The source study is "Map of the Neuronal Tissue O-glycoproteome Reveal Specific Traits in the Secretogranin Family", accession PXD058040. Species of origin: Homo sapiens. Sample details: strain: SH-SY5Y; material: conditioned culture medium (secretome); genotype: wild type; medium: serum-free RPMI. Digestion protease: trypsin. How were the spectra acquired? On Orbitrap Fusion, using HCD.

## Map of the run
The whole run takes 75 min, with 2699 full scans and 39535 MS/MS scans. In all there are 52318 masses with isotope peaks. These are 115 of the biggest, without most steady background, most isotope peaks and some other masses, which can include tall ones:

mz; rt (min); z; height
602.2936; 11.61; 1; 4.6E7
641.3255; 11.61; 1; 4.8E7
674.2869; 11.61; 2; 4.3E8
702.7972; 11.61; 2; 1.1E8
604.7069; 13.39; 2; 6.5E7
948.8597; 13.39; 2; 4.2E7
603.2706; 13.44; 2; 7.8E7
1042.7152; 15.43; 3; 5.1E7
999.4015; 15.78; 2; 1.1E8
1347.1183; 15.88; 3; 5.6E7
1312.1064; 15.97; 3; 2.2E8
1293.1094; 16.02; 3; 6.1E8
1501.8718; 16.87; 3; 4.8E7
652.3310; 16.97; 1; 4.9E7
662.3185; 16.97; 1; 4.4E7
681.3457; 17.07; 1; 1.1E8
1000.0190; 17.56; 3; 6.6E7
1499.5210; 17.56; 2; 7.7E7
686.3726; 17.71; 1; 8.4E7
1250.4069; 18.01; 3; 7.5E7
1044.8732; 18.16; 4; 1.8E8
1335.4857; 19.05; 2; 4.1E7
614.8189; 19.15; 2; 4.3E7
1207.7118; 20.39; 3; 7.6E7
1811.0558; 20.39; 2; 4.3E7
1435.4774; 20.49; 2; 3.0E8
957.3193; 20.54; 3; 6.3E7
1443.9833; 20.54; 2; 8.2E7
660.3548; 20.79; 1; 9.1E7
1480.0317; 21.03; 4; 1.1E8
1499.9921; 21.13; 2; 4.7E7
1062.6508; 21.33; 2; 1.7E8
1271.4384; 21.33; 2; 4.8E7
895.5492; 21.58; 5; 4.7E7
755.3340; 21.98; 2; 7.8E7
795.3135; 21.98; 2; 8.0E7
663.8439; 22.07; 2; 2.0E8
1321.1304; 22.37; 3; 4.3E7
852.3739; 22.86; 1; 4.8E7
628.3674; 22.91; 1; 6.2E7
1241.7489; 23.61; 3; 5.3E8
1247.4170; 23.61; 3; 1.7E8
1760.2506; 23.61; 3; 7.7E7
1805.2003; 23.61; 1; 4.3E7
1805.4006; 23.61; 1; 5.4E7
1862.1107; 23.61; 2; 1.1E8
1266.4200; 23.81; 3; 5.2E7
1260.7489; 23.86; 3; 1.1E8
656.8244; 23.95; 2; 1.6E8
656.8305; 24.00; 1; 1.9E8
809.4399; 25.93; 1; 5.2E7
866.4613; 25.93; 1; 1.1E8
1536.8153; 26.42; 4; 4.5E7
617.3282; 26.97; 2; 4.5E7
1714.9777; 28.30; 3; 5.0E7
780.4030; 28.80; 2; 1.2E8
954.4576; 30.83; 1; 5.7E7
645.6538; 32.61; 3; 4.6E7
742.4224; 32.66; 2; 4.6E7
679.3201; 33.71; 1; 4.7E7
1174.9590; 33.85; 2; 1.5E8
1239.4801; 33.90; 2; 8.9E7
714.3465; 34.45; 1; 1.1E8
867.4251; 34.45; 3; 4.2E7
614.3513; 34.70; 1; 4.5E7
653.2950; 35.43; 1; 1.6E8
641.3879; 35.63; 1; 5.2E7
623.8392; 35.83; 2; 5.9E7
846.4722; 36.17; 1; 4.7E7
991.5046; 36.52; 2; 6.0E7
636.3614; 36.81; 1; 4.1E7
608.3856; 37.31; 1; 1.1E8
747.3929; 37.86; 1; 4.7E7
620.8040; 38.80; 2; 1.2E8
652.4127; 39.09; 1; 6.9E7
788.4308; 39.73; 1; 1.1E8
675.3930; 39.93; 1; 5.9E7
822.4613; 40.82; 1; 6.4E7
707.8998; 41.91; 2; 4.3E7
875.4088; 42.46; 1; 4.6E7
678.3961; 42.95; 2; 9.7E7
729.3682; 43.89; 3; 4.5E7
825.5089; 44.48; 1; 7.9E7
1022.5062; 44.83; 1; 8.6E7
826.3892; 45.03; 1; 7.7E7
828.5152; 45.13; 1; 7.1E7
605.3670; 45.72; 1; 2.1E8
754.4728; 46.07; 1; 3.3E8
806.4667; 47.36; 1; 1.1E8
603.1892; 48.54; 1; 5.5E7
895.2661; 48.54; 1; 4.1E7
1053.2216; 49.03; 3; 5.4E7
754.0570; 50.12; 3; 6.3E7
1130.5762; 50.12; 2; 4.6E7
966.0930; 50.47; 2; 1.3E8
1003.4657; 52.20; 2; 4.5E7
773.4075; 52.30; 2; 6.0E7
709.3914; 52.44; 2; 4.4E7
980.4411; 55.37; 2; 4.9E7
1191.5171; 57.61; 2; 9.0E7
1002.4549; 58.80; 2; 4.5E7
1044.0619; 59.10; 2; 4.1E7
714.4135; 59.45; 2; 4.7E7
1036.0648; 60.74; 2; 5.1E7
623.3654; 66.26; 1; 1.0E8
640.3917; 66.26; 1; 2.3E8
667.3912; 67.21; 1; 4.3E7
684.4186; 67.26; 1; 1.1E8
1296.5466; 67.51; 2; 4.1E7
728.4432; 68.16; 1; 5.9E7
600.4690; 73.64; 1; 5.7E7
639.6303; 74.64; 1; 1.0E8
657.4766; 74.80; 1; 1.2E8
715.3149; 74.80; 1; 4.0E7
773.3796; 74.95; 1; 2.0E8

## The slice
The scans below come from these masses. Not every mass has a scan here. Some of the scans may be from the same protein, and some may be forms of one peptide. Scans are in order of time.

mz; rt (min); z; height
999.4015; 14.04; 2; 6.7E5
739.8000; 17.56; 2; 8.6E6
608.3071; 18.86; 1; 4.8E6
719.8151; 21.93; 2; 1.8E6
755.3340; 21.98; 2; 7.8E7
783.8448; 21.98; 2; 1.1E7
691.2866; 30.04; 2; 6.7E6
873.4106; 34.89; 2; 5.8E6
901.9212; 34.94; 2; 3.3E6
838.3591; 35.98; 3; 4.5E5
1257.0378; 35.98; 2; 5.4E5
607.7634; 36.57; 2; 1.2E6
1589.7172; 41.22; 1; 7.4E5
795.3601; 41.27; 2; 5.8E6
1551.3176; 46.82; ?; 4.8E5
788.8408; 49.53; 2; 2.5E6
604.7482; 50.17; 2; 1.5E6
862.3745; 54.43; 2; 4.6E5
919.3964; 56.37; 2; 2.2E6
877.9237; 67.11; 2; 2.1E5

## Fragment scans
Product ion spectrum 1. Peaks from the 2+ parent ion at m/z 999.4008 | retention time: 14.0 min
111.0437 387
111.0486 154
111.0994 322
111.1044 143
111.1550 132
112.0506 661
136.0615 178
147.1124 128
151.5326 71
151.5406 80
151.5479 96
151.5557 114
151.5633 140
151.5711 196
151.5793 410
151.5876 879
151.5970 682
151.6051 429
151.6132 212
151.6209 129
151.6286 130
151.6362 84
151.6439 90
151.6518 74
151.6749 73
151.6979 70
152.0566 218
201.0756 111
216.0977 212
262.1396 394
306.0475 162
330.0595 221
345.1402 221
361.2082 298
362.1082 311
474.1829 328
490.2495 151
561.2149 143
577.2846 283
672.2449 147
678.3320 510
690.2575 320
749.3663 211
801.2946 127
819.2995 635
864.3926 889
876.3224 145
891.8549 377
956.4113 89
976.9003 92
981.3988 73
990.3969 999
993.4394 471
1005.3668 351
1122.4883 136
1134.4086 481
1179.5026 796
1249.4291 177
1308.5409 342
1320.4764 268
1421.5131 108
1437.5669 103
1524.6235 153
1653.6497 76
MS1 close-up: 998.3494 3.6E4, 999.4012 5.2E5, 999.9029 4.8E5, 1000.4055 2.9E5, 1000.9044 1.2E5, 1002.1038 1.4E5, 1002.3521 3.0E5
Identified fragments: 147.1124 -> y1 +K; 262.1396 -> y2 +D; 361.2082 -> y3 +V; 490.2495 -> y4 +E; 577.2846 -> y5 +S; 678.3320 -> y6 +T; 749.3663 -> y7 +A; 864.3926 -> y8 +D; 993.4394 -> y9 +E; 1122.4883 -> y10 +E; 1179.5026 -> y11 +G; 1308.5409 -> y12 +E; 1524.6235 -> y14 +SE; 1653.6497 -> y15 +E; 891.8549 -> y16 2+ +E; 216.0977 -> b2 +SQ; 345.1402 -> b3 +E; 474.1829 -> b4 +E; 561.2149 -> b5 +S; 690.2575 -> b6 +E; 819.2995 -> b7 +E; 876.3224 -> b8 +G; 1005.3668 -> b9 +E; 1134.4086 -> b10 +E; 1249.4291 -> b11 +D; 1320.4764 -> b12 +A; 1421.5131 -> b13 +T; 672.2449 -> b6-H2O; 801.2946 -> b7-H2O; 990.3969 -> precursor-H2O 2+
Proposed peptide: SQEESEEGEEDATSEVDK
Probability: 99%

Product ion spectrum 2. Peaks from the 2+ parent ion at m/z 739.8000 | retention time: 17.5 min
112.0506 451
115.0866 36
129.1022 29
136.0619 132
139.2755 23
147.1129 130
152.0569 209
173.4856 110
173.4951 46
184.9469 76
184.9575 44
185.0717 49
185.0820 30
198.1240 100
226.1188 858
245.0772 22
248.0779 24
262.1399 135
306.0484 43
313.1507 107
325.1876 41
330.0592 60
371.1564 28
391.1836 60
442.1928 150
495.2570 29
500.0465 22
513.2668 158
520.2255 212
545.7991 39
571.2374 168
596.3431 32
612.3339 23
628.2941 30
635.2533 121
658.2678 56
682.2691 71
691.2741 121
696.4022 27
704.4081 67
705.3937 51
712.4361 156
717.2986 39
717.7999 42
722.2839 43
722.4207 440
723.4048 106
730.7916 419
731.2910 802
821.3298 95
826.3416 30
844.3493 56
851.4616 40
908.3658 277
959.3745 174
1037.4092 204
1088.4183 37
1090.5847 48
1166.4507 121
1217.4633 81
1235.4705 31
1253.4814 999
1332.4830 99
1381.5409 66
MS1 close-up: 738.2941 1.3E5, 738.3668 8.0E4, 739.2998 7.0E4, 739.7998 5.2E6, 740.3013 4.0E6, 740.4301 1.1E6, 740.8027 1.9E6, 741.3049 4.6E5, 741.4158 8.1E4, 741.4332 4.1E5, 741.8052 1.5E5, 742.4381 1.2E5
Identified fragments: 147.1129 -> y1 +K; 262.1399 -> y2 +D; 391.1836 -> y3 +E; 520.2255 -> y4 +E; 635.2533 -> y5 +D; 821.3298 -> y6 +W; 908.3658 -> y7 +S; 1037.4092 -> y8 +E; 1166.4507 -> y9 +E; 1253.4814 -> y10 +S; 1381.5409 -> y11 +Q; 691.2741 -> y11 2+; 226.1188 -> b2 +PQ; 313.1507 -> b3 +S; 442.1928 -> b4 +E; 571.2374 -> b5 +E; 658.2678 -> b6 +S; 844.3493 -> b7 +W; 959.3745 -> b8 +D; 1088.4183 -> b9 +E; 1217.4633 -> b10 +E; 1332.4830 -> b11 +D; 129.1022 -> y1-H2O; 1235.4705 -> y10-H2O; 682.2691 -> y11-H2O 2+; 826.3416 -> b7-H2O; 198.1240 -> a2; 730.7916 -> precursor-H2O 2+; 731.2910 -> precursor-NH3 2+; 245.0772 -> internal DE
Proposed peptide: PQSEESWDEEDK
Probability: 99%

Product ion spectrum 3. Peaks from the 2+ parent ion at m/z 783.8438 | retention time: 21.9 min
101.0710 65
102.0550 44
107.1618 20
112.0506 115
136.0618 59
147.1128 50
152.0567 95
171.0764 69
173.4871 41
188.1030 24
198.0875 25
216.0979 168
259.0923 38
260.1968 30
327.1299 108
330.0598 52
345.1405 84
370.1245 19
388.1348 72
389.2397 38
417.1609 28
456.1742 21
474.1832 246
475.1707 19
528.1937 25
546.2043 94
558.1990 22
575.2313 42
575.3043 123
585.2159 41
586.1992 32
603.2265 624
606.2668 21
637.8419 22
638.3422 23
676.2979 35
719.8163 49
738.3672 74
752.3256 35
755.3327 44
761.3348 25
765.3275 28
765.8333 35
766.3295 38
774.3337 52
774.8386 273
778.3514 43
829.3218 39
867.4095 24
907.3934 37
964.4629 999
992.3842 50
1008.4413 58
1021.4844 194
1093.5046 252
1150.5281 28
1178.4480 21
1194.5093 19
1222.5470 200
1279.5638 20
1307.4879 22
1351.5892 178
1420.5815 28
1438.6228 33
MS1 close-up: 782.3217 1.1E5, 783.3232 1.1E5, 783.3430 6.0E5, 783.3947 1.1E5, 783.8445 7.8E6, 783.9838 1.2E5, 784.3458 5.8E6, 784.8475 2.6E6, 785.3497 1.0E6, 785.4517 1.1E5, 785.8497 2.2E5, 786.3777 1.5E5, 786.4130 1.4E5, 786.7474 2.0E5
Identified fragments: 147.1128 -> y1 +K; 260.1968 -> y2 +I; 389.2397 -> y3 +E; 575.3043 -> y5 +GE; 738.3672 -> y6 +Y; 867.4095 -> y7 +E; 964.4629 -> y8 +P; 1093.5046 -> y9 +E; 1222.5470 -> y10 +E; 1351.5892 -> y11 +E; 676.2979 -> y11 2+; 1438.6228 -> y12 +S; 719.8163 -> y12 2+; 216.0979 -> b2 +[Carbamidomethyl]-AS; 345.1405 -> b3 +E; 474.1832 -> b4 +E; 603.2265 -> b5 +E; 829.3218 -> b7 +PE; 992.3842 -> b8 +Y; 1178.4480 -> b10 +GE; 1307.4879 -> b11 +E; 1420.5815 -> b12 +I; 198.0875 -> b2-H2O; 327.1299 -> b3-H2O; 456.1742 -> b4-H2O; 585.2159 -> b5-H2O; 101.0710 -> a1; 188.1030 -> a2; 575.2313 -> a5; 774.8386 -> precursor-H2O 2+; 259.0923 -> internal EE; 370.1245 -> internal EEE-H2O; 388.1348 -> internal EEE; 475.1707 -> internal SEEE; 102.0550 -> immonium E
Proposed peptide: [Carbamidomethyl]-ASEEEPEYGEEIK
Probability: 65%

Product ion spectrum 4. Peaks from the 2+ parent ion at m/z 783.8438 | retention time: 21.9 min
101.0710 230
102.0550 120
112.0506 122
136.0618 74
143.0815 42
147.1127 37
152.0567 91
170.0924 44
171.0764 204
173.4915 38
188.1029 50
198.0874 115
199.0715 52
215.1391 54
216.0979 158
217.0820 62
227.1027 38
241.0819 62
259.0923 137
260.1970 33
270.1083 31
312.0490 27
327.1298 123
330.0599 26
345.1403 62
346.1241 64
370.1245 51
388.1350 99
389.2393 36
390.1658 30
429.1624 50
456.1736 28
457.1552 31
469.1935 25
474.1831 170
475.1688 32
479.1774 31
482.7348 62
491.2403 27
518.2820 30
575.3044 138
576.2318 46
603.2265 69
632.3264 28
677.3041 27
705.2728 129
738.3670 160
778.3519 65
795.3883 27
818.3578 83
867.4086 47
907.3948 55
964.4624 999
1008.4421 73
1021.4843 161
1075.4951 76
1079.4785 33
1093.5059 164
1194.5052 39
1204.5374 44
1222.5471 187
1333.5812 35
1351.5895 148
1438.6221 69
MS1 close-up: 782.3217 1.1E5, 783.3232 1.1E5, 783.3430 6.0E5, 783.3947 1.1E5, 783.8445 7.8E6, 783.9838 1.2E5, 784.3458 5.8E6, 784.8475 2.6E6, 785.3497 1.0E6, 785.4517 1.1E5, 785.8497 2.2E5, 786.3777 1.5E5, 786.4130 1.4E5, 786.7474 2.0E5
Identified fragments: 147.1127 -> y1 +K; 260.1970 -> y2 +I; 389.2393 -> y3 +E; 518.2820 -> y4 +E; 575.3044 -> y5 +G; 738.3670 -> y6 +Y; 867.4086 -> y7 +E; 964.4624 -> y8 +P; 482.7348 -> y8 2+; 1093.5059 -> y9 +E; 1222.5471 -> y10 +E; 1351.5895 -> y11 +E; 1438.6221 -> y12 +S; 216.0979 -> b2 +[Carbamidomethyl]-AS; 345.1403 -> b3 +E; 474.1831 -> b4 +E; 603.2265 -> b5 +E; 1075.4951 -> y9-H2O; 1204.5374 -> y10-H2O; 1333.5812 -> y11-H2O; 198.0874 -> b2-H2O; 327.1298 -> b3-H2O; 456.1736 -> b4-H2O; 101.0710 -> a1; 188.1029 -> a2; 199.0715 -> internal SE-H2O; 217.0820 -> internal SE; 227.1027 -> internal EP; 241.0819 -> internal EE-H2O; 259.0923 -> internal EE; 346.1241 -> internal SEE; 370.1245 -> internal EEE-H2O; 388.1350 -> internal EEE; 390.1658 -> internal PEY; 475.1688 -> internal SEEE; 479.1774 -> internal EYGE; 576.2318 -> internal PEYGE; 705.2728 -> internal PEYGEE; 102.0550 -> immonium E
Proposed peptide: [Carbamidomethyl]-ASEEEPEYGEEIK
Probability: 80%

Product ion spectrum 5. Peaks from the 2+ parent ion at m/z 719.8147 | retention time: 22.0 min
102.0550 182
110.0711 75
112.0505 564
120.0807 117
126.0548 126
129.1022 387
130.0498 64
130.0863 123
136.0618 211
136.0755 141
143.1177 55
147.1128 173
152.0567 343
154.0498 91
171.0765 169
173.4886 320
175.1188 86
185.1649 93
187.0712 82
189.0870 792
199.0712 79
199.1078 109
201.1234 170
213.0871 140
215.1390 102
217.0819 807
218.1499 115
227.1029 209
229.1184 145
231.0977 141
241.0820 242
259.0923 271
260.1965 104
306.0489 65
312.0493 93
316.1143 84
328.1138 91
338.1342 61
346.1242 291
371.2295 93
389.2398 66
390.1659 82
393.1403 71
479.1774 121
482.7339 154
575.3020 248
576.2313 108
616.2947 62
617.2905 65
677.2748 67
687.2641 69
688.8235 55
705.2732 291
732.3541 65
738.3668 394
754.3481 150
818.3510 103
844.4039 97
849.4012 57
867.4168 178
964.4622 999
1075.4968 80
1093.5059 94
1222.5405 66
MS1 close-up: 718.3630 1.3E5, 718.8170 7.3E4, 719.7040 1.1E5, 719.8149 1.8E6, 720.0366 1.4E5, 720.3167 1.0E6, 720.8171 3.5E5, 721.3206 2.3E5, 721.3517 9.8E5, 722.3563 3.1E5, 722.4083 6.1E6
Identified fragments: 147.1128 -> y1 +K; 260.1965 -> y2 +I; 389.2398 -> y3 +E; 575.3020 -> y5 +GE; 738.3668 -> y6 +Y; 867.4168 -> y7 +E; 964.4622 -> y8 +P; 482.7339 -> y8 2+; 1093.5059 -> y9 +E; 1222.5405 -> y10 +E; 217.0819 -> b2 +SE; 346.1242 -> b3 +E; 129.1022 -> y1-H2O; 130.0863 -> y1-NH3; 371.2295 -> y3-H2O; 849.4012 -> y7-H2O; 1075.4968 -> y9-H2O; 199.0712 -> b2-H2O; 328.1138 -> b3-H2O; 189.0870 -> a2; 187.0712 -> internal GE; 199.1078 -> internal EP-CO; 227.1029 -> internal EP; 231.0977 -> internal EE-CO; 241.0820 -> internal EE-H2O; 259.0923 -> internal EE; 316.1143 -> internal GEE; 390.1659 -> internal PEY; 479.1774 -> internal EYGE; 576.2313 -> internal PEYGE; 705.2732 -> internal PEYGEE; 102.0550 -> immonium E; 136.0755 -> immonium Y
Proposed peptide: SEEEPEYGEEIK
Probability: 99%

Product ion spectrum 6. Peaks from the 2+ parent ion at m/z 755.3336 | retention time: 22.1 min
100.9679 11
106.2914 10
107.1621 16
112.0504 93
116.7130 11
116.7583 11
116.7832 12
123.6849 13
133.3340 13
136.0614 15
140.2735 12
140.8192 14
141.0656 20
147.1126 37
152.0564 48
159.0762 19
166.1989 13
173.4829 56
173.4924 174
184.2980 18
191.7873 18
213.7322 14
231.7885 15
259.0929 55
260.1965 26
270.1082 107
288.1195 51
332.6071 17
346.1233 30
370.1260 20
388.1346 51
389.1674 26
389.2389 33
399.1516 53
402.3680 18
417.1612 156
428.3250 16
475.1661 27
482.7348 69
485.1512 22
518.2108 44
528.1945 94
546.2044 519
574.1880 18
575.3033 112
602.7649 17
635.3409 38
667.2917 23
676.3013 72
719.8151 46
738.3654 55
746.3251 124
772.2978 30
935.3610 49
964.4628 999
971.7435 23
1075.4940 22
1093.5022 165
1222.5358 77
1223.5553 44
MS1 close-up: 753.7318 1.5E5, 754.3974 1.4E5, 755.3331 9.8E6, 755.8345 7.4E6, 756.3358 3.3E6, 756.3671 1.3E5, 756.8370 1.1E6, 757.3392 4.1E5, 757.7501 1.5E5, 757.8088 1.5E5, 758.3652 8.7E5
Against scan 5, this peptide measures about 71.04 Da heavier. The peaks in common include that scan's y2, y3, y5, y6, y8, y8 2+, y9 and y10. Moved by the same mass: scan 5's b2 to 288.1195 (b3 here), b3 to 417.1612 (b4 here).
Identified fragments: 147.1126 -> y1 +K; 260.1965 -> y2 +I; 389.2389 -> y3 +E; 575.3033 -> y5 +GE; 738.3654 -> y6 +Y; 964.4628 -> y8 +PE; 482.7348 -> y8 2+; 1093.5022 -> y9 +E; 1222.5358 -> y10 +E; 676.3013 -> y11 2+ +E; 719.8151 -> y12 2+ +S; 159.0762 -> b2 +AS; 288.1195 -> b3 +E; 417.1612 -> b4 +E; 546.2044 -> b5 +E; 772.2978 -> b7 +PE; 935.3610 -> b8 +Y; 1075.4940 -> y9-H2O; 667.2917 -> y11-H2O 2+; 141.0656 -> b2-H2O; 270.1082 -> b3-H2O; 399.1516 -> b4-H2O; 528.1945 -> b5-H2O; 389.1674 -> a4; 518.2108 -> a5; 746.3251 -> precursor-H2O 2+; 259.0929 -> internal EE; 346.1233 -> internal SEE; 370.1260 -> internal EEE-H2O; 388.1346 -> internal EEE; 475.1661 -> internal SEEE
Proposed peptide: ASEEEPEYGEEIK
Probability: 99%

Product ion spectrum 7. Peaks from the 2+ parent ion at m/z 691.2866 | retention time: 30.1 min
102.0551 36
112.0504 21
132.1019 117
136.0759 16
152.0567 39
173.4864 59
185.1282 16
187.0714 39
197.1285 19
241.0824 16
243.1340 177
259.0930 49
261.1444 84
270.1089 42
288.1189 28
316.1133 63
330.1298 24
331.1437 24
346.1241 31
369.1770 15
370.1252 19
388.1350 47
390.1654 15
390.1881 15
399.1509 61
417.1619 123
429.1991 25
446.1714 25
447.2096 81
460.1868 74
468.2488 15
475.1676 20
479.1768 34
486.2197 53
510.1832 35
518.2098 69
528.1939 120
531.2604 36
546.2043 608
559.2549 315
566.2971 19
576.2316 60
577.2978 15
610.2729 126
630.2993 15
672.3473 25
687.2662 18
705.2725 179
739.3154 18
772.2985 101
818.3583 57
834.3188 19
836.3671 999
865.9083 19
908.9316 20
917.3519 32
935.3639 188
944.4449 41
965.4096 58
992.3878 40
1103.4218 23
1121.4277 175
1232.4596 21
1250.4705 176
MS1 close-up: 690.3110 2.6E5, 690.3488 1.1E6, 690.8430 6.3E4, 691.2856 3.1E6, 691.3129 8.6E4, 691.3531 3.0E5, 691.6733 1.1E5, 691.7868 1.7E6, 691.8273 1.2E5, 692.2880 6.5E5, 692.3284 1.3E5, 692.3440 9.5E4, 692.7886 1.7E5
Against scan 6, this peptide measures about 128.09 Da lighter. Recurring here: scan 6's b3, b4, b5, b7 and b8. Moved by the same mass: scan 6's y2 to 132.1019 (y1 here), y3 to 261.1444 (y2 here), y5 to 447.2096 (y4 here), y6 to 610.2729 (y5 here), y8 to 836.3671 (y7 here).
Identified fragments: 132.1019 -> y1 +I; 261.1444 -> y2 +E; 390.1881 -> y3 +E; 447.2096 -> y4 +G; 610.2729 -> y5 +Y; 739.3154 -> y6 +E; 836.3671 -> y7 +P; 965.4096 -> y8 +E; 288.1189 -> b3 +ASE; 417.1619 -> b4 +E; 546.2043 -> b5 +E; 772.2985 -> b7 +PE; 935.3639 -> b8 +Y; 992.3878 -> b9 +G; 1121.4277 -> b10 +E; 1250.4705 -> b11 +E; 243.1340 -> y2-H2O; 429.1991 -> y4-H2O; 818.3583 -> y7-H2O; 270.1089 -> b3-H2O; 399.1509 -> b4-H2O; 528.1939 -> b5-H2O; 917.3519 -> b8-H2O; 1103.4218 -> b10-H2O; 1232.4596 -> b11-H2O; 518.2098 -> a5; 187.0714 -> internal GE; 241.0824 -> internal EE-H2O; 259.0930 -> internal EE; 316.1133 -> internal GEE; 346.1241 -> internal SEE; 370.1252 -> internal EEE-H2O; 388.1350 -> internal EEE; 390.1654 -> internal PEY; 475.1676 -> internal SEEE; 479.1768 -> internal EYGE; 576.2316 -> internal PEYGE; 705.2725 -> internal PEYGEE; 102.0551 -> immonium E; 136.0759 -> immonium Y
Proposed peptide: ASEEEPEYGEEI
Probability: 99%

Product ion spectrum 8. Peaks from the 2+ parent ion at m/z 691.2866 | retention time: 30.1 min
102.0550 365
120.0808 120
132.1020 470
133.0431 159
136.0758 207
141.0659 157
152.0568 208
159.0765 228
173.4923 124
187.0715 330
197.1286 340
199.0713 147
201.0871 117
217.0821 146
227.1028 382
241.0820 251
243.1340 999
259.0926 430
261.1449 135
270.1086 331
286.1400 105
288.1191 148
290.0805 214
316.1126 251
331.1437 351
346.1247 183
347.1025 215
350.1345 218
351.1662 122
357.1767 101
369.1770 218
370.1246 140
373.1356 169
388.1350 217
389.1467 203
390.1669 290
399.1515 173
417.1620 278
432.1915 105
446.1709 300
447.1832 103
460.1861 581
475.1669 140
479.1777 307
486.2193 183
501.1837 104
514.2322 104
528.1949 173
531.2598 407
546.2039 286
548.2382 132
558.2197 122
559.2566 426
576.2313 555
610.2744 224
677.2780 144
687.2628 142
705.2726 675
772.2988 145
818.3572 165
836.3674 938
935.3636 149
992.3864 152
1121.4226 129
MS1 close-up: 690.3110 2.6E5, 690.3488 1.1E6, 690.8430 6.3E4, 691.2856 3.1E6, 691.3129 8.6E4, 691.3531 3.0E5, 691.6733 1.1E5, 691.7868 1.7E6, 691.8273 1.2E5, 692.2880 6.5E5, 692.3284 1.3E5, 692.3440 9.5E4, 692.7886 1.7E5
The same precursor as scan 7 and at about the same time. Recurring here: that scan's b7, b8, b9, b10, y1, y2, y5 and y7.
Identified fragments: 132.1020 -> y1 +I; 261.1449 -> y2 +E; 610.2744 -> y5 +YGE; 836.3674 -> y7 +PE; 159.0765 -> b2 +AS; 288.1191 -> b3 +E; 417.1620 -> b4 +E; 546.2039 -> b5 +E; 772.2988 -> b7 +PE; 935.3636 -> b8 +Y; 992.3864 -> b9 +G; 1121.4226 -> b10 +E; 243.1340 -> y2-H2O; 818.3572 -> y7-H2O; 141.0659 -> b2-H2O; 270.1086 -> b3-H2O; 399.1515 -> b4-H2O; 528.1949 -> b5-H2O; 316.1126 -> internal GEE; 346.1247 -> internal SEE; 350.1345 -> internal EYG; 370.1246 -> internal EEE-H2O; 388.1350 -> internal EEE; 390.1669 -> internal PEY; 475.1669 -> internal SEEE; 479.1777 -> internal EYGE; 576.2313 -> internal PEYGE; 705.2726 -> internal PEYGEE; 102.0550 -> immonium E; 136.0758 -> immonium Y
Proposed peptide: ASEEEPEYGEEI
Probability: 99%

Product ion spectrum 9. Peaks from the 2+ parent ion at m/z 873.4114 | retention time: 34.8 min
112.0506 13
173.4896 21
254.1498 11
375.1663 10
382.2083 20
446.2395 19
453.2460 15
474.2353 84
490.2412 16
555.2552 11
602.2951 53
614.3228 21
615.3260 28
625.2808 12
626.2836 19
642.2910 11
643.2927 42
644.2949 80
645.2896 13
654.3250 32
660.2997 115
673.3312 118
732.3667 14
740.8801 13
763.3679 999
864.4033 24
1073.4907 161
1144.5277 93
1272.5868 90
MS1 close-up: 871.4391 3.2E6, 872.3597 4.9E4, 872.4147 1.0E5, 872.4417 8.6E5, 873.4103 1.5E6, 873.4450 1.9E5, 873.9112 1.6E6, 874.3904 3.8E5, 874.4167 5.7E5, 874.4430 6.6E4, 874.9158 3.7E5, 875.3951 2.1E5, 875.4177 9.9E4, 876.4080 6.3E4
Identified fragments: 490.2412 -> y3 +WER; 732.3667 -> y5 +LE; 1073.4907 -> y8 +PED; 1144.5277 -> y9 +A; 1272.5868 -> y10 +Q; 763.3679 -> y13 2+ +PGV; 375.1663 -> b4; 474.2353 -> b5 +V; 602.2951 -> b6 +Q; 673.3312 -> b7 +A; 446.2395 -> a5; 864.4033 -> precursor-H2O 2+; 254.1498 -> internal PGV; 382.2083 -> internal PGVQ; 453.2460 -> internal PGVQA
Proposed peptide: GYPGVQAPEDLEWER
Probability: 99%

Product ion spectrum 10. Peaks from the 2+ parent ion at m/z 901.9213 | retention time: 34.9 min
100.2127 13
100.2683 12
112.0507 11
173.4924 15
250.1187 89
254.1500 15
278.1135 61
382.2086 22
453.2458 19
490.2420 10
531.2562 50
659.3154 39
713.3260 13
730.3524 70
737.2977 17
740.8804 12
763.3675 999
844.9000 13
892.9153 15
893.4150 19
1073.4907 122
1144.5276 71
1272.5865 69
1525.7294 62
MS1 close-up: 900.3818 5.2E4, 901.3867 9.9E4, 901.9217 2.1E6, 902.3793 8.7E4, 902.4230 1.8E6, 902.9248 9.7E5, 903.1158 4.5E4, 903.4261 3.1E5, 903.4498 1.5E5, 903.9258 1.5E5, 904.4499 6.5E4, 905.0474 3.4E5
Identified fragments: 490.2420 -> y3 +WER; 1073.4907 -> y8; 1144.5276 -> y9 +A; 1272.5865 -> y10 +Q; 1525.7294 -> y13 +PGV; 763.3675 -> y13 2+; 844.9000 -> y14 2+ +Y; 278.1135 -> b2 +[Carbamidomethyl]-GY; 531.2562 -> b5 +PGV; 659.3154 -> b6 +Q; 730.3524 -> b7 +A; 713.3260 -> b7-NH3; 250.1187 -> a2; 892.9153 -> precursor-H2O 2+; 893.4150 -> precursor-NH3 2+; 254.1500 -> internal PGV; 382.2086 -> internal PGVQ; 453.2458 -> internal PGVQA
Proposed peptide: [Carbamidomethyl]-GYPGVQAPEDLEWER
Probability: 40%

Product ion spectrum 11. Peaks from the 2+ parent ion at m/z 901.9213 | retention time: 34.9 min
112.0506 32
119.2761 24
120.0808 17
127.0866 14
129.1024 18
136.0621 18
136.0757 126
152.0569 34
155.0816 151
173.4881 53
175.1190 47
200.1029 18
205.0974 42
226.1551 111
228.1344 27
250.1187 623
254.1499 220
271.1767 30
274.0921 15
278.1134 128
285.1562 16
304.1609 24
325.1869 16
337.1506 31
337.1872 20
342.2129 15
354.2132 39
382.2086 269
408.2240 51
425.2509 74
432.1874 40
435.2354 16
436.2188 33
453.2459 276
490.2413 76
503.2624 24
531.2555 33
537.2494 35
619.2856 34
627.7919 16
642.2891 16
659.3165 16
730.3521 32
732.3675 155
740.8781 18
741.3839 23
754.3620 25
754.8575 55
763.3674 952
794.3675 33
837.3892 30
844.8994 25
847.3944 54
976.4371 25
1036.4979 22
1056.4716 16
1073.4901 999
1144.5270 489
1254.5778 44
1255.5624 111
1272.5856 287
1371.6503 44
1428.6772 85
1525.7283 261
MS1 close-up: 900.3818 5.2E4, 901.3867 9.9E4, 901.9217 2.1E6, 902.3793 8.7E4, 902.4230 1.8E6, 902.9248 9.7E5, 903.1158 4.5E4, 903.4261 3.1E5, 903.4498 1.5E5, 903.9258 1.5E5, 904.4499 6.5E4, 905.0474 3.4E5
Relative to scan 9, the neutral mass is about 57.02 Da heavier. The peaks in common include that scan's y3, y5, y8, y9, y10 and y13 2+. Moved by the same mass: scan 9's b4 to 432.1874, b5 to 531.2555, b6 to 659.3165, b7 to 730.3521.
Identified fragments: 175.1190 -> y1 +R; 304.1609 -> y2 +E; 490.2413 -> y3 +W; 619.2856 -> y4 +E; 732.3675 -> y5 +L; 847.3944 -> y6 +D; 976.4371 -> y7 +E; 1073.4901 -> y8 +P; 537.2494 -> y8 2+; 1144.5270 -> y9 +A; 1272.5856 -> y10 +Q; 1371.6503 -> y11 +V; 1428.6772 -> y12 +G; 1525.7283 -> y13 +P; 763.3674 -> y13 2+; 844.8994 -> y14 2+ +Y; 278.1134 -> b2 +[Carbamidomethyl]-GY; 432.1874 -> b4 +PG; 531.2555 -> b5 +V; 659.3165 -> b6 +Q; 730.3521 -> b7 +A; 1056.4716 -> y8-NH3; 1254.5778 -> y10-H2O; 1255.5624 -> y10-NH3; 627.7919 -> y10-H2O 2+; 754.3620 -> y13-H2O 2+; 754.8575 -> y13-NH3 2+; 642.2891 -> b6-NH3; 250.1187 -> a2; 503.2624 -> a5; 127.0866 -> internal PG-CO; 155.0816 -> internal PG; 200.1029 -> internal QA; 228.1344 -> internal VQ; 254.1499 -> internal PGV; 285.1562 -> internal GVQ; 382.2086 -> internal PGVQ; 453.2459 -> internal PGVQA; 136.0757 -> immonium Y
Proposed peptide: [Carbamidomethyl]-GYPGVQAPEDLEWER
Probability: 85%

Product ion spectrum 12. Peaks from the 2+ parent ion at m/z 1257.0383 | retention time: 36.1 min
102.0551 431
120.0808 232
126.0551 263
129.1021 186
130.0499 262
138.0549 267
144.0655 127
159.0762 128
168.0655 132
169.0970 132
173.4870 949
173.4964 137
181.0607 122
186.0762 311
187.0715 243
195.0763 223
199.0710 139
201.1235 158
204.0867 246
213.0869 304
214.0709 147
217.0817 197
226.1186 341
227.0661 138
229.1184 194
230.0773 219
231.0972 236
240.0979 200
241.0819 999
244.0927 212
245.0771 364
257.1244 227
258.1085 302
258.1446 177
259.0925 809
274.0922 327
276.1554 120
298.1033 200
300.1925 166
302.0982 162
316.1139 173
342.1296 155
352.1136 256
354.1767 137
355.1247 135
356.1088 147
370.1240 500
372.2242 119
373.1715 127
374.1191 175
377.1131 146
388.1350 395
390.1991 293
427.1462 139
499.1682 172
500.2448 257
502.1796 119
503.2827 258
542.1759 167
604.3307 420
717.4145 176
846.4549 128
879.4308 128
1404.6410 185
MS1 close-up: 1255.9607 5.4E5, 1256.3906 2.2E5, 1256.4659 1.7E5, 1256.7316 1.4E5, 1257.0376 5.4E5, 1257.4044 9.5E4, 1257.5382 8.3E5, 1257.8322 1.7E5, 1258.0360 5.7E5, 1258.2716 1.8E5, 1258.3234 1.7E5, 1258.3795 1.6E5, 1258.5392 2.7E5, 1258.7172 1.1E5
Identified fragments: 276.1554 -> y2 +EK; 390.1991 -> y3 +N; 503.2827 -> y4 +L; 604.3307 -> y5 +T; 717.4145 -> y6 +L; 846.4549 -> y7 +E; 1404.6410 -> y12; 230.0773 -> b2 +DN; 377.1131 -> b3 +M[Oxidation]; 129.1021 -> y1-H2O; 258.1446 -> y2-H2O; 373.1715 -> y3-NH3; 102.0551 -> immonium E; 120.0808 -> immonium F
Proposed peptide: DNM[Oxidation]NDNFLEGEEENELTLNEK
Probability: 90%

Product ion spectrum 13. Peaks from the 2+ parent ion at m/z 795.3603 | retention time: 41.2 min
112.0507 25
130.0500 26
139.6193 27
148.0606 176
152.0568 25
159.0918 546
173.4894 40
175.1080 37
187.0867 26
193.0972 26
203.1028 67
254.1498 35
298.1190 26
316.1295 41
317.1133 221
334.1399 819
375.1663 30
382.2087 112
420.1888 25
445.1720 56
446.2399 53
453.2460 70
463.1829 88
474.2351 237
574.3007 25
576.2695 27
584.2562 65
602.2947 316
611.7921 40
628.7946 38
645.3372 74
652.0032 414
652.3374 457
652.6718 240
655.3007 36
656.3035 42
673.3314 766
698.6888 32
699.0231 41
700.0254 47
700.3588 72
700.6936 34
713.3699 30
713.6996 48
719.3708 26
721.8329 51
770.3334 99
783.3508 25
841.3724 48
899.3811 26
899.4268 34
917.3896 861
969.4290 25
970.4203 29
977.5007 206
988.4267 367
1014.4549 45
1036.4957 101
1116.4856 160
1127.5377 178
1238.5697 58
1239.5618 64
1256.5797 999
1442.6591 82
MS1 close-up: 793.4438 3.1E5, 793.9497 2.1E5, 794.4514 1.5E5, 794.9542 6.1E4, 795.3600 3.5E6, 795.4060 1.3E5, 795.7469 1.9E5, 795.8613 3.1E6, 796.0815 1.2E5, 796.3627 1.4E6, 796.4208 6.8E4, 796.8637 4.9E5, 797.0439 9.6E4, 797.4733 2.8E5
Against scan 9, this peptide measures about 156.10 Da lighter. The peaks in common include scan 9's b4, b5, b6 and b7. Shifted by that mass: scan 9's y3 to 334.1399 (y2 here), y5 to 576.2695 (y4 here), y8 to 917.3896 (y7 here), y9 to 988.4267 (y8 here), y10 to 1116.4856 (y9 here).
Identified fragments: 148.0606 -> y1 +E; 334.1399 -> y2 +W; 463.1829 -> y3 +E; 576.2695 -> y4 +L; 917.3896 -> y7 +PED; 988.4267 -> y8 +A; 1116.4856 -> y9 +Q; 375.1663 -> b4; 474.2351 -> b5 +V; 602.2947 -> b6 +Q; 673.3314 -> b7 +A; 899.4268 -> b9 +PE; 1014.4549 -> b10 +D; 1127.5377 -> b11 +L; 1256.5797 -> b12 +E; 1442.6591 -> b13 +W; 130.0500 -> y1-H2O; 316.1295 -> y2-H2O; 445.1720 -> y3-H2O; 899.3811 -> y7-H2O; 970.4203 -> y8-H2O; 656.3035 -> b7-NH3; 1238.5697 -> b12-H2O; 1239.5618 -> b12-NH3; 193.0972 -> a2; 446.2399 -> a5; 574.3007 -> a6; 645.3372 -> a7; 254.1498 -> internal PGV; 382.2087 -> internal PGVQ; 453.2460 -> internal PGVQA; 584.2562 -> internal PEDLE; 770.3334 -> internal PEDLEW; 159.0918 -> immonium W
Proposed peptide: GYPGVQAPEDLEWE
Probability: 99%

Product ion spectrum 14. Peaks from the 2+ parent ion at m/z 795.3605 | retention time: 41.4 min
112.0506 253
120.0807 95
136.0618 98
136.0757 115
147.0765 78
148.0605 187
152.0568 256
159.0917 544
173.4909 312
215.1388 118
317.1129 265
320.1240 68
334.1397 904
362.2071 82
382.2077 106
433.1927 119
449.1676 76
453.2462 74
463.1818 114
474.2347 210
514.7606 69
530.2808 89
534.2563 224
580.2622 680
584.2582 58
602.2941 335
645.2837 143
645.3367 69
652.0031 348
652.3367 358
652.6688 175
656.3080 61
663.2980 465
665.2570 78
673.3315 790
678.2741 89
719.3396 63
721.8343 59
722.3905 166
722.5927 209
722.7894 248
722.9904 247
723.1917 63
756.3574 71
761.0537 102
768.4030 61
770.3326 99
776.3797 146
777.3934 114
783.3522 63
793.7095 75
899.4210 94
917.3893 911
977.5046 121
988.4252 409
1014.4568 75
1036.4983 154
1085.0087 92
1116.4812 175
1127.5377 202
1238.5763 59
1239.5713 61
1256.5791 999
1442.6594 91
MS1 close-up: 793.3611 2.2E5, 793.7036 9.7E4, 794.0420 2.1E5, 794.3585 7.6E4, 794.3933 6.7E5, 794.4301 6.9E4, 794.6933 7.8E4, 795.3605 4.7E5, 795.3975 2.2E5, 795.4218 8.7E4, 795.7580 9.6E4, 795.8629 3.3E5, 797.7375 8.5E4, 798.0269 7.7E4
The same precursor as scan 13 and at about the same time. Recurring here: scan 13's b12, b13, y1, y2, y3, y7, y8 and y9.
Identified fragments: 148.0605 -> y1 +E; 334.1397 -> y2 +W; 463.1818 -> y3 +E; 917.3893 -> y7; 988.4252 -> y8 +A; 1116.4812 -> y9 +Q; 474.2347 -> b5; 602.2941 -> b6 +Q; 673.3315 -> b7 +A; 899.4210 -> b9 +PE; 1014.4568 -> b10 +D; 1127.5377 -> b11 +L; 1256.5791 -> b12 +E; 1442.6594 -> b13 +W; 656.3080 -> b7-NH3; 1238.5763 -> b12-H2O; 645.3367 -> a7; 382.2077 -> internal PGVQ; 453.2462 -> internal PGVQA; 584.2582 -> internal PEDLE; 770.3326 -> internal PEDLEW; 136.0757 -> immonium Y; 159.0917 -> immonium W; 1239.5713 -> b12-H2O M+1
Proposed peptide: GYPGVQAPEDLEWE
Probability: 99%

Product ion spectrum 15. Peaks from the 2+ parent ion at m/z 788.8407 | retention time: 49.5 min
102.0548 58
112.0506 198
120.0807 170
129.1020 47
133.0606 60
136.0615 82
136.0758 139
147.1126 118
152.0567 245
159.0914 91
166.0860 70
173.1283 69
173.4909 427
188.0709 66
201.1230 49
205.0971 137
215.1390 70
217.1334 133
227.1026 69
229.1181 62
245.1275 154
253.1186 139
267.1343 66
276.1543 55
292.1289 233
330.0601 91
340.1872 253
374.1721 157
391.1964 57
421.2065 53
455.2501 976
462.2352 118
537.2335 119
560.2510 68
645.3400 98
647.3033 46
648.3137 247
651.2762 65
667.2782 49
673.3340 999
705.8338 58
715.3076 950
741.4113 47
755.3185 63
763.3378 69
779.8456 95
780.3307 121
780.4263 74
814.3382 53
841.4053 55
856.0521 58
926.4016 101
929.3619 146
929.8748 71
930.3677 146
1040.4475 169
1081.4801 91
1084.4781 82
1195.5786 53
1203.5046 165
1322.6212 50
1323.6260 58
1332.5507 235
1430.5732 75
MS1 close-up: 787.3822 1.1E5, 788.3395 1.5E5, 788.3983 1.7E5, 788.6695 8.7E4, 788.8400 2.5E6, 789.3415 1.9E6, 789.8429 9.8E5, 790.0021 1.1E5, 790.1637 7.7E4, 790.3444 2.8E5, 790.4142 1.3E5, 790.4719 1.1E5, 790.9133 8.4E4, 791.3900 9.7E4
Identified fragments: 147.1126 -> y1 +K; 276.1543 -> y2 +E; 462.2352 -> y3 +W; 648.3137 -> y4 +W; 763.3378 -> y5 +D; 926.4016 -> y6 +Y; 1040.4475 -> y7 +N; 1203.5046 -> y8 +Y; 1332.5507 -> y9 +E; 715.3076 -> y10 2+ +P; 245.1275 -> b2 +FP; 374.1721 -> b3 +E; 537.2335 -> b4 +Y; 651.2762 -> b5 +N; 814.3382 -> b6 +Y; 929.3619 -> b7 +D; 1430.5732 -> b10 +WWE; 129.1020 -> y1-H2O; 217.1334 -> a2; 779.8456 -> precursor-H2O 2+; 780.3307 -> precursor-NH3 2+; 102.0548 -> immonium E; 120.0807 -> immonium F; 136.0758 -> immonium Y; 159.0914 -> immonium W; 930.3677 -> b7 M+1
Proposed peptide: FPEYNYDWWEK
Probability: 99%

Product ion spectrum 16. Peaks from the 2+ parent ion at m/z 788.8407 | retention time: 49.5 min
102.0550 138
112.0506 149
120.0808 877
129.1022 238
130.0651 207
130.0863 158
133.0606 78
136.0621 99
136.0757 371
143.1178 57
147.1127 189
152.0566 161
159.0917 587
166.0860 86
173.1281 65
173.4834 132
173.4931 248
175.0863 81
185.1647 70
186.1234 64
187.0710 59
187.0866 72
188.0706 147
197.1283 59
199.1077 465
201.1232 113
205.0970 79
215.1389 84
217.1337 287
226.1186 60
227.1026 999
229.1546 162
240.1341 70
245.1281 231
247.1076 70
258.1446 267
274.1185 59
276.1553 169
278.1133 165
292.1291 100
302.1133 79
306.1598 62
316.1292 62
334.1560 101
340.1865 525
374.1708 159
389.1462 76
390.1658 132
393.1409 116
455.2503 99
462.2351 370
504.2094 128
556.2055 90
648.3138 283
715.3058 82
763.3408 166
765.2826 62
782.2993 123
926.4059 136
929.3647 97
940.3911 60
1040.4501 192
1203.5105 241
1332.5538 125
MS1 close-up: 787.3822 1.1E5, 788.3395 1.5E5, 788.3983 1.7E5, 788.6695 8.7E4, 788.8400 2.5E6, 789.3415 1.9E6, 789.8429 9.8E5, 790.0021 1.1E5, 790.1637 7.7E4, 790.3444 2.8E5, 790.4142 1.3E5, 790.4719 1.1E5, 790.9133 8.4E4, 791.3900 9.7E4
Same precursor as scan 15 and at about the same time. The peaks in common include that scan's y3, y4, y5, y6, y7, y8, y9 and y10 2+.
Identified fragments: 147.1127 -> y1 +K; 276.1553 -> y2 +E; 462.2351 -> y3 +W; 648.3138 -> y4 +W; 763.3408 -> y5 +D; 926.4059 -> y6 +Y; 1040.4501 -> y7 +N; 1203.5105 -> y8 +Y; 1332.5538 -> y9 +E; 715.3058 -> y10 2+ +P; 245.1281 -> b2 +FP; 374.1708 -> b3 +E; 929.3647 -> b7; 129.1022 -> y1-H2O; 130.0863 -> y1-NH3; 258.1446 -> y2-H2O; 217.1337 -> a2; 199.1077 -> internal PE-CO; 227.1026 -> internal PE; 274.1185 -> internal DW-CO; 278.1133 -> internal YN; 302.1133 -> internal DW; 316.1292 -> internal WE; 390.1658 -> internal PEY; 393.1409 -> internal NYD; 504.2094 -> internal PEYN; 556.2055 -> internal YNYD; 782.2993 -> internal PEYNYD; 102.0550 -> immonium E; 120.0808 -> immonium F; 136.0757 -> immonium Y; 159.0917 -> immonium W
Proposed peptide: FPEYNYDWWEK
Probability: 99%

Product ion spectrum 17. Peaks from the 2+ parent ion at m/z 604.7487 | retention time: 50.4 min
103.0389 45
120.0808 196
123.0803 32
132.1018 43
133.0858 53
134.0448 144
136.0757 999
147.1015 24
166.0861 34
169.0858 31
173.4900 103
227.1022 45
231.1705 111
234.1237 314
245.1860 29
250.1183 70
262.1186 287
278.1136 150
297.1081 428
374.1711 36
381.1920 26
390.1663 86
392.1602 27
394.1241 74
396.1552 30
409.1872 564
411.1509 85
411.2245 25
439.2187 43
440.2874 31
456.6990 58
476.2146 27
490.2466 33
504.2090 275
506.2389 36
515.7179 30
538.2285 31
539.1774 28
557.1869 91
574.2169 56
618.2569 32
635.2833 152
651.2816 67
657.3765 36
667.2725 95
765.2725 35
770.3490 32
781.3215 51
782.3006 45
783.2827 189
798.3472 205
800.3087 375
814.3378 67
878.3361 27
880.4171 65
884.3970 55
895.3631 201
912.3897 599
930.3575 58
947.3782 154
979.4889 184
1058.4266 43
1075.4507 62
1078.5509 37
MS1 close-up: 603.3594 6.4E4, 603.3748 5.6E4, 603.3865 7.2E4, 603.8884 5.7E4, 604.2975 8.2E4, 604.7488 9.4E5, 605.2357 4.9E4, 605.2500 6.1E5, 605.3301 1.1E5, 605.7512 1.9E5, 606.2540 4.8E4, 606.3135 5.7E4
Identified fragments: 134.0448 -> y1 +D; 297.1081 -> y2 +Y; 411.1509 -> y3 +N; 574.2169 -> y4 +Y; 800.3087 -> y6 +PE; 947.3782 -> y7 +F; 262.1186 -> b2 +NF; 409.1872 -> b3 +F; 506.2389 -> b4 +P; 635.2833 -> b5 +E; 798.3472 -> b6 +Y; 912.3897 -> b7 +N; 1075.4507 -> b8 +Y; 394.1241 -> y3-NH3; 557.1869 -> y4-NH3; 782.3006 -> y6-H2O; 783.2827 -> y6-NH3; 930.3575 -> y7-NH3; 392.1602 -> b3-NH3; 618.2569 -> b5-NH3; 781.3215 -> b6-NH3; 895.3631 -> b7-NH3; 1058.4266 -> b8-NH3; 234.1237 -> a2; 381.1920 -> a3; 770.3490 -> a6; 884.3970 -> a7; 227.1022 -> internal PE; 250.1183 -> internal YN-CO; 278.1136 -> internal YN; 374.1711 -> internal FPE; 390.1663 -> internal PEY; 504.2090 -> internal PEYN; 667.2725 -> internal PEYNY; 120.0808 -> immonium F; 136.0757 -> immonium Y
Proposed peptide: NFFPEYNYD
Probability: 99%

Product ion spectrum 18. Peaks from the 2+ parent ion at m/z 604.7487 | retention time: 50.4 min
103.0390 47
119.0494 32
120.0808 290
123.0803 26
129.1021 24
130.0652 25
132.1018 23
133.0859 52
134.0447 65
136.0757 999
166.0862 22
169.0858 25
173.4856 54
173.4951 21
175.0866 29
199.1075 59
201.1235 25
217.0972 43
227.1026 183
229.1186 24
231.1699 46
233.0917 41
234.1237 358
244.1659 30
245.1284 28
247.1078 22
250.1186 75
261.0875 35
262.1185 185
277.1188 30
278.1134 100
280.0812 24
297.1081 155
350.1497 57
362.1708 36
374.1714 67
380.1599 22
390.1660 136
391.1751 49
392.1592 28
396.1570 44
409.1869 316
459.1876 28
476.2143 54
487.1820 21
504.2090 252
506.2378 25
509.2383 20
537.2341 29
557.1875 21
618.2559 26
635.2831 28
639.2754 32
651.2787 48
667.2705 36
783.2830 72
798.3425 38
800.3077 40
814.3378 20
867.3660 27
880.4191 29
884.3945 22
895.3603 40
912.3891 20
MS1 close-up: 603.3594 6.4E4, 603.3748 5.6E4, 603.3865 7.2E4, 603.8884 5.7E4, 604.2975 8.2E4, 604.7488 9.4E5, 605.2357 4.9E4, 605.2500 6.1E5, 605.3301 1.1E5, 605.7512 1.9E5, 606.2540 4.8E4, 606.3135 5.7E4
The same precursor as scan 17 and at about the same time. The peaks in common include that scan's b3, b4, b5, b6, b7, y1, y2 and y6.
Identified fragments: 134.0447 -> y1 +D; 297.1081 -> y2 +Y; 800.3077 -> y6; 262.1185 -> b2 +NF; 409.1869 -> b3 +F; 506.2378 -> b4 +P; 635.2831 -> b5 +E; 798.3425 -> b6 +Y; 912.3891 -> b7 +N; 557.1875 -> y4-NH3; 783.2830 -> y6-NH3; 391.1751 -> b3-H2O; 392.1592 -> b3-NH3; 618.2559 -> b5-NH3; 895.3603 -> b7-NH3; 234.1237 -> a2; 884.3945 -> a7; 199.1075 -> internal PE-CO; 227.1026 -> internal PE; 245.1284 -> internal FP; 250.1186 -> internal YN-CO; 278.1134 -> internal YN; 374.1714 -> internal FPE; 390.1660 -> internal PEY; 504.2090 -> internal PEYN; 537.2341 -> internal FPEY; 667.2705 -> internal PEYNY; 120.0808 -> immonium F; 136.0757 -> immonium Y
Proposed peptide: NFFPEYNYD
Probability: 99%

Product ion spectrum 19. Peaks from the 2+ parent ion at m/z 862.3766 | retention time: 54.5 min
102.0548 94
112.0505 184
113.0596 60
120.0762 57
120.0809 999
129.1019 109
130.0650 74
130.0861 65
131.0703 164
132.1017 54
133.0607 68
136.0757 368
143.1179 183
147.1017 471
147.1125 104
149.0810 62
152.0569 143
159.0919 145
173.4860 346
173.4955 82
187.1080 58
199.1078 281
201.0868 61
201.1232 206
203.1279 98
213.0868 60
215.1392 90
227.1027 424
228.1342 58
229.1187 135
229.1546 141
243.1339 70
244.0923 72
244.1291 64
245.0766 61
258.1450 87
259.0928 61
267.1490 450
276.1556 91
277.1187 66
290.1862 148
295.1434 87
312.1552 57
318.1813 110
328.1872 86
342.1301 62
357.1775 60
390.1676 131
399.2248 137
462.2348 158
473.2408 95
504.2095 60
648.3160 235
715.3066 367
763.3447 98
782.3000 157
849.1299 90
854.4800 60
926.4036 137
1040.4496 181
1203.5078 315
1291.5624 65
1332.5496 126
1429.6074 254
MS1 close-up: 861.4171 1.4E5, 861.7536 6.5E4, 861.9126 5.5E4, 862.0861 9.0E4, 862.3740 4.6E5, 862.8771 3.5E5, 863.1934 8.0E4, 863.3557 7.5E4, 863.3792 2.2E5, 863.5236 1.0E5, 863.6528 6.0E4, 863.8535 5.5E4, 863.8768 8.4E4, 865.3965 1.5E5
Relative to scan 15, the neutral mass is about 147.07 Da heavier. Recurring here: that scan's y3, y4, y5, y6, y7, y8, y9 and y10 2+.
Identified fragments: 147.1125 -> y1 +K; 276.1556 -> y2 +E; 462.2348 -> y3 +W; 648.3160 -> y4 +W; 763.3447 -> y5 +D; 926.4036 -> y6 +Y; 1040.4496 -> y7 +N; 1203.5078 -> y8 +Y; 1332.5496 -> y9 +E; 1429.6074 -> y10 +P; 715.3066 -> y10 2+; 295.1434 -> b2 +FF; 129.1019 -> y1-H2O; 130.0861 -> y1-NH3; 258.1450 -> y2-H2O; 267.1490 -> a2; 199.1078 -> internal PE-CO; 227.1027 -> internal PE; 390.1676 -> internal PEY; 504.2095 -> internal PEYN; 782.3000 -> internal PEYNYD; 102.0548 -> immonium E; 120.0809 -> immonium F; 136.0757 -> immonium Y; 159.0919 -> immonium W
Proposed peptide: FFPEYNYDWWEK
Probability: 99%

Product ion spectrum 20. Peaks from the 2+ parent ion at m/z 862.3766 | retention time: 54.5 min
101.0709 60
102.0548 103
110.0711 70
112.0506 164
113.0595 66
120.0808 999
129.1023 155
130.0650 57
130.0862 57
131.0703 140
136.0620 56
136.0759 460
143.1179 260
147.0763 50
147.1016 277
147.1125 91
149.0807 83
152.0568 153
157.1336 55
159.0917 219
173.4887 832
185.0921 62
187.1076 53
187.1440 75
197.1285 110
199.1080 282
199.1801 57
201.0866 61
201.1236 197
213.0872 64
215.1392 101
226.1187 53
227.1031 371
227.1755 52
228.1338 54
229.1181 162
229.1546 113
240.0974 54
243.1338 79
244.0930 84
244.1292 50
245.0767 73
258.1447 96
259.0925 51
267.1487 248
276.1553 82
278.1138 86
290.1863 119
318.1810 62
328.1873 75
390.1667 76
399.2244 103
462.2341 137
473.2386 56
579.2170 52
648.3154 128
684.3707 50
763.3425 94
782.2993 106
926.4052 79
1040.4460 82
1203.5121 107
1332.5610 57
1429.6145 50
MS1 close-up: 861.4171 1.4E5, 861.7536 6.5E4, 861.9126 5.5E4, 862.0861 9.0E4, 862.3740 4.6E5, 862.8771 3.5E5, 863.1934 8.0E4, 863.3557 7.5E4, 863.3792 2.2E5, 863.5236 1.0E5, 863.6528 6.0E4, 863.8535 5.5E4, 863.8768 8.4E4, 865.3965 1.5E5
Same precursor as scan 19 and at about the same time. Recurring here: scan 19's y3, y4, y5, y6, y7, y8, y9 and y10.
Identified fragments: 147.1125 -> y1 +K; 276.1553 -> y2 +E; 462.2341 -> y3 +W; 648.3154 -> y4 +W; 763.3425 -> y5 +D; 926.4052 -> y6 +Y; 1040.4460 -> y7 +N; 1203.5121 -> y8 +Y; 1332.5610 -> y9 +E; 1429.6145 -> y10 +P; 129.1023 -> y1-H2O; 130.0862 -> y1-NH3; 258.1447 -> y2-H2O; 267.1487 -> a2; 390.1667 -> internal PEY; 579.2170 -> internal NYDW; 782.2993 -> internal PEYNYD; 102.0548 -> immonium E; 120.0808 -> immonium F; 136.0759 -> immonium Y; 159.0917 -> immonium W
Proposed peptide: FFPEYNYDWWEK
Probability: 99%

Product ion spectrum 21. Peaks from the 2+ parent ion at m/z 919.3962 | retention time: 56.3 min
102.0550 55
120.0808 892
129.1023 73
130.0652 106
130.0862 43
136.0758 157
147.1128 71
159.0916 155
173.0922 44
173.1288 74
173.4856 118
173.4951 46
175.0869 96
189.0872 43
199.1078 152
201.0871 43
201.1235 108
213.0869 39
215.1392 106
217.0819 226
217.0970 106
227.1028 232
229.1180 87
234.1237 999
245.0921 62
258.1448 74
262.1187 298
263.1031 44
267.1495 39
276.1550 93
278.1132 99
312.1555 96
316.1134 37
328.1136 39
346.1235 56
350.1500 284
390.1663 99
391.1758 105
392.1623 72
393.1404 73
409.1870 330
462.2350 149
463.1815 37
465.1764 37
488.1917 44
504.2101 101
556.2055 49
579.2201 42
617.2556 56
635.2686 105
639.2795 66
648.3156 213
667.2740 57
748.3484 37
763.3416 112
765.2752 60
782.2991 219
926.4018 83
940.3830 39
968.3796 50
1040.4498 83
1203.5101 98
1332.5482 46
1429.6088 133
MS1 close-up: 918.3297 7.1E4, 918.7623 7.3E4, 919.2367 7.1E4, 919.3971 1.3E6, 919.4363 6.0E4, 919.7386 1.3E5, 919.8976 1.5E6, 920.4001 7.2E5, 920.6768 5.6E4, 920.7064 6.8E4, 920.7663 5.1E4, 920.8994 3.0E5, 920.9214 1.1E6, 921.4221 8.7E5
Compared with scan 19, the neutral mass is about 114.04 Da heavier. Shared peaks include scan 19's y3, y4, y5, y6, y7, y8, y9 and y10. Shifted by that mass: scan 19's b2 to 409.1870 (b3 here).
Identified fragments: 147.1128 -> y1 +K; 276.1550 -> y2 +E; 462.2350 -> y3 +W; 648.3156 -> y4 +W; 763.3416 -> y5 +D; 926.4018 -> y6 +Y; 1040.4498 -> y7 +N; 1203.5101 -> y8 +Y; 1332.5482 -> y9 +E; 1429.6088 -> y10 +P; 262.1187 -> b2 +NF; 409.1870 -> b3 +F; 129.1023 -> y1-H2O; 130.0862 -> y1-NH3; 258.1448 -> y2-H2O; 245.0921 -> b2-NH3; 391.1758 -> b3-H2O; 392.1623 -> b3-NH3; 234.1237 -> a2; 199.1078 -> internal PE-CO; 227.1028 -> internal PE; 278.1132 -> internal YN; 390.1663 -> internal PEY; 393.1404 -> internal NYD; 465.1764 -> internal YDW; 488.1917 -> internal DWW; 504.2101 -> internal PEYN; 556.2055 -> internal YNYD; 579.2201 -> internal NYDW; 667.2740 -> internal PEYNY; 782.2991 -> internal PEYNYD; 102.0550 -> immonium E; 120.0808 -> immonium F; 136.0758 -> immonium Y; 159.0916 -> immonium W
Proposed peptide: NFFPEYNYDWWEK
Probability: 99%

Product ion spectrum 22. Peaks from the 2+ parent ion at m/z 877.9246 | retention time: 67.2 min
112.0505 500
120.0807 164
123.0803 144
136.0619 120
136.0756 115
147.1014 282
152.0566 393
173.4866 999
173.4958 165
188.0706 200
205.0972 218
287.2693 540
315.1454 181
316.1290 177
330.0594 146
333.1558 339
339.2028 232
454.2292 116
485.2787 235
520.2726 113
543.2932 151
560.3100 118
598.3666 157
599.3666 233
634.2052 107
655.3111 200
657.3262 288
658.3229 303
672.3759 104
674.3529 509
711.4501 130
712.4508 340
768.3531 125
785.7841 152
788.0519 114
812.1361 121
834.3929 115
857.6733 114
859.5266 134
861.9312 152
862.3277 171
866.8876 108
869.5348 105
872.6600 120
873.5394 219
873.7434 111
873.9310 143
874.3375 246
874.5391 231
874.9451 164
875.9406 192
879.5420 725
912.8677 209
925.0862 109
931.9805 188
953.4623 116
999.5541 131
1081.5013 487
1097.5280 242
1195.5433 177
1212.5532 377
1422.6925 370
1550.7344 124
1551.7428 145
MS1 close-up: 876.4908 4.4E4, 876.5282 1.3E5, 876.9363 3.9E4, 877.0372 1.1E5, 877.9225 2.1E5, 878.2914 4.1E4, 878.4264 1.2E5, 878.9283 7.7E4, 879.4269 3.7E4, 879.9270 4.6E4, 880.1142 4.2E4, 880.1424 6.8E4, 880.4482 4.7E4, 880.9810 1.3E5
Identified fragments: 205.0972 -> y1 +W; 333.1558 -> y2 +Q; 543.2932 -> y4 +PL; 658.3229 -> y5 +D; 1081.5013 -> y8 +PYY; 1195.5433 -> y9 +N; 560.3100 -> b5; 674.3529 -> b6 +N; 1097.5280 -> b9 +PYY; 1212.5532 -> b10 +D; 1422.6925 -> b12 +PL; 1550.7344 -> b13 +Q; 315.1454 -> y2-H2O; 316.1290 -> y2-NH3; 657.3262 -> b6-NH3; 339.2028 -> internal PLQ; 454.2292 -> internal DPLQ; 120.0807 -> immonium F; 136.0756 -> immonium Y; 1551.7428 -> b13 M+1
Proposed peptide: LGELFNPYYDPLQW
Probability: 90%

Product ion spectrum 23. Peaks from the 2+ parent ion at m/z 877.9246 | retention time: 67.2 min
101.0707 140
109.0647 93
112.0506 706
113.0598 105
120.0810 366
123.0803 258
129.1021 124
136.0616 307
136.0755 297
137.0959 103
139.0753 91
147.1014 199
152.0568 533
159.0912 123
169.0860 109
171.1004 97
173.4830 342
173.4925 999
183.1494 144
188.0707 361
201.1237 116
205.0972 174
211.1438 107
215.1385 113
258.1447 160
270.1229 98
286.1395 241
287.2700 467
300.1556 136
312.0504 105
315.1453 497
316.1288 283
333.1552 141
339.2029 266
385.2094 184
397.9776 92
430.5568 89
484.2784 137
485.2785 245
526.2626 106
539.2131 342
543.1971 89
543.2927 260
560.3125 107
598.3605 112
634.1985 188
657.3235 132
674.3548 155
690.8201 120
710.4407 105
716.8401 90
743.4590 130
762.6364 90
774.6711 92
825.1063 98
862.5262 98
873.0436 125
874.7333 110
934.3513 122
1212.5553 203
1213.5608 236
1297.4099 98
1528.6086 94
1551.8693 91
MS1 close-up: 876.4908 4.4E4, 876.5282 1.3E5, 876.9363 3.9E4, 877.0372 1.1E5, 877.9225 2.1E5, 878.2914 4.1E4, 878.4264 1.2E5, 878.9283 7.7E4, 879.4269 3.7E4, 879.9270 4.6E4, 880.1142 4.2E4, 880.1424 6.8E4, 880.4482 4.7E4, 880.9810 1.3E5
Same precursor as scan 22 and at about the same time. The peaks in common include that scan's b5, b6, b10, y1, y2 and y4.
Identified fragments: 205.0972 -> y1 +W; 333.1552 -> y2 +Q; 543.2927 -> y4 +PL; 300.1556 -> b3 +LGE; 560.3125 -> b5 +LF; 674.3548 -> b6 +N; 1212.5553 -> b10; 315.1453 -> y2-H2O; 316.1288 -> y2-NH3; 526.2626 -> y4-NH3; 657.3235 -> b6-NH3; 101.0707 -> immonium Q; 120.0810 -> immonium F; 136.0755 -> immonium Y; 159.0912 -> immonium W; 1213.5608 -> b10 M+1
Proposed peptide: LGELFNPYYDPLQW
Probability: 90%

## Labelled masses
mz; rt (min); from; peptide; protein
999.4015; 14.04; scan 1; SQEESEEGEEDATSEVDK; CHGB
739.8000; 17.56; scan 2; PQSEESWDEEDK; CHGB
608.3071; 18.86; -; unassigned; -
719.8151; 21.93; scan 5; SEEEPEYGEEIK; CHGB
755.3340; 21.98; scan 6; ASEEEPEYGEEIK; CHGB
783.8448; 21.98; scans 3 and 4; [Carbamidomethyl]-ASEEEPEYGEEIK (uncertain); CHGB, if the peptide is right
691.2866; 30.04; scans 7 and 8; ASEEEPEYGEEI; CHGB
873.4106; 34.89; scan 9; GYPGVQAPEDLEWER; CHGB
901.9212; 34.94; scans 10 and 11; [Carbamidomethyl]-GYPGVQAPEDLEWER; CHGB
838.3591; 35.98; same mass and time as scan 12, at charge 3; DNM[Oxidation]NDNFLEGEEENELTLNEK; CHGB
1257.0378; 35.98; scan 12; DNM[Oxidation]NDNFLEGEEENELTLNEK; CHGB
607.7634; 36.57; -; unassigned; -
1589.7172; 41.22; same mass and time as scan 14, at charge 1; GYPGVQAPEDLEWE; CHGB
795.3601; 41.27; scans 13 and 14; GYPGVQAPEDLEWE; CHGB
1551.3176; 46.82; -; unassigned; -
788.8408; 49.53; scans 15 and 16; FPEYNYDWWEK; CHGB
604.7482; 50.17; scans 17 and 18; NFFPEYNYD; CHGB
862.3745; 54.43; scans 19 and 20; FFPEYNYDWWEK; CHGB
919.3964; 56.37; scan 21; NFFPEYNYDWWEK; CHGB
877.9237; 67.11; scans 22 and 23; LGELFNPYYDPLQW; CHGB

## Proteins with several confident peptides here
- Scans 1, 2, 5, 6, 7, 8, 9, 11, 12, 13, 14, 15, 16, 17, 18, 19, 20, 21, 22 and 23: 13 peptides of Secretogranin-1 (CHGB, P05060). These scans cover residues 259-276, 334-361, 375-386, 518-531 and 540-573 of its 677 residues. Scans 3, 4 and 10 may belong here too.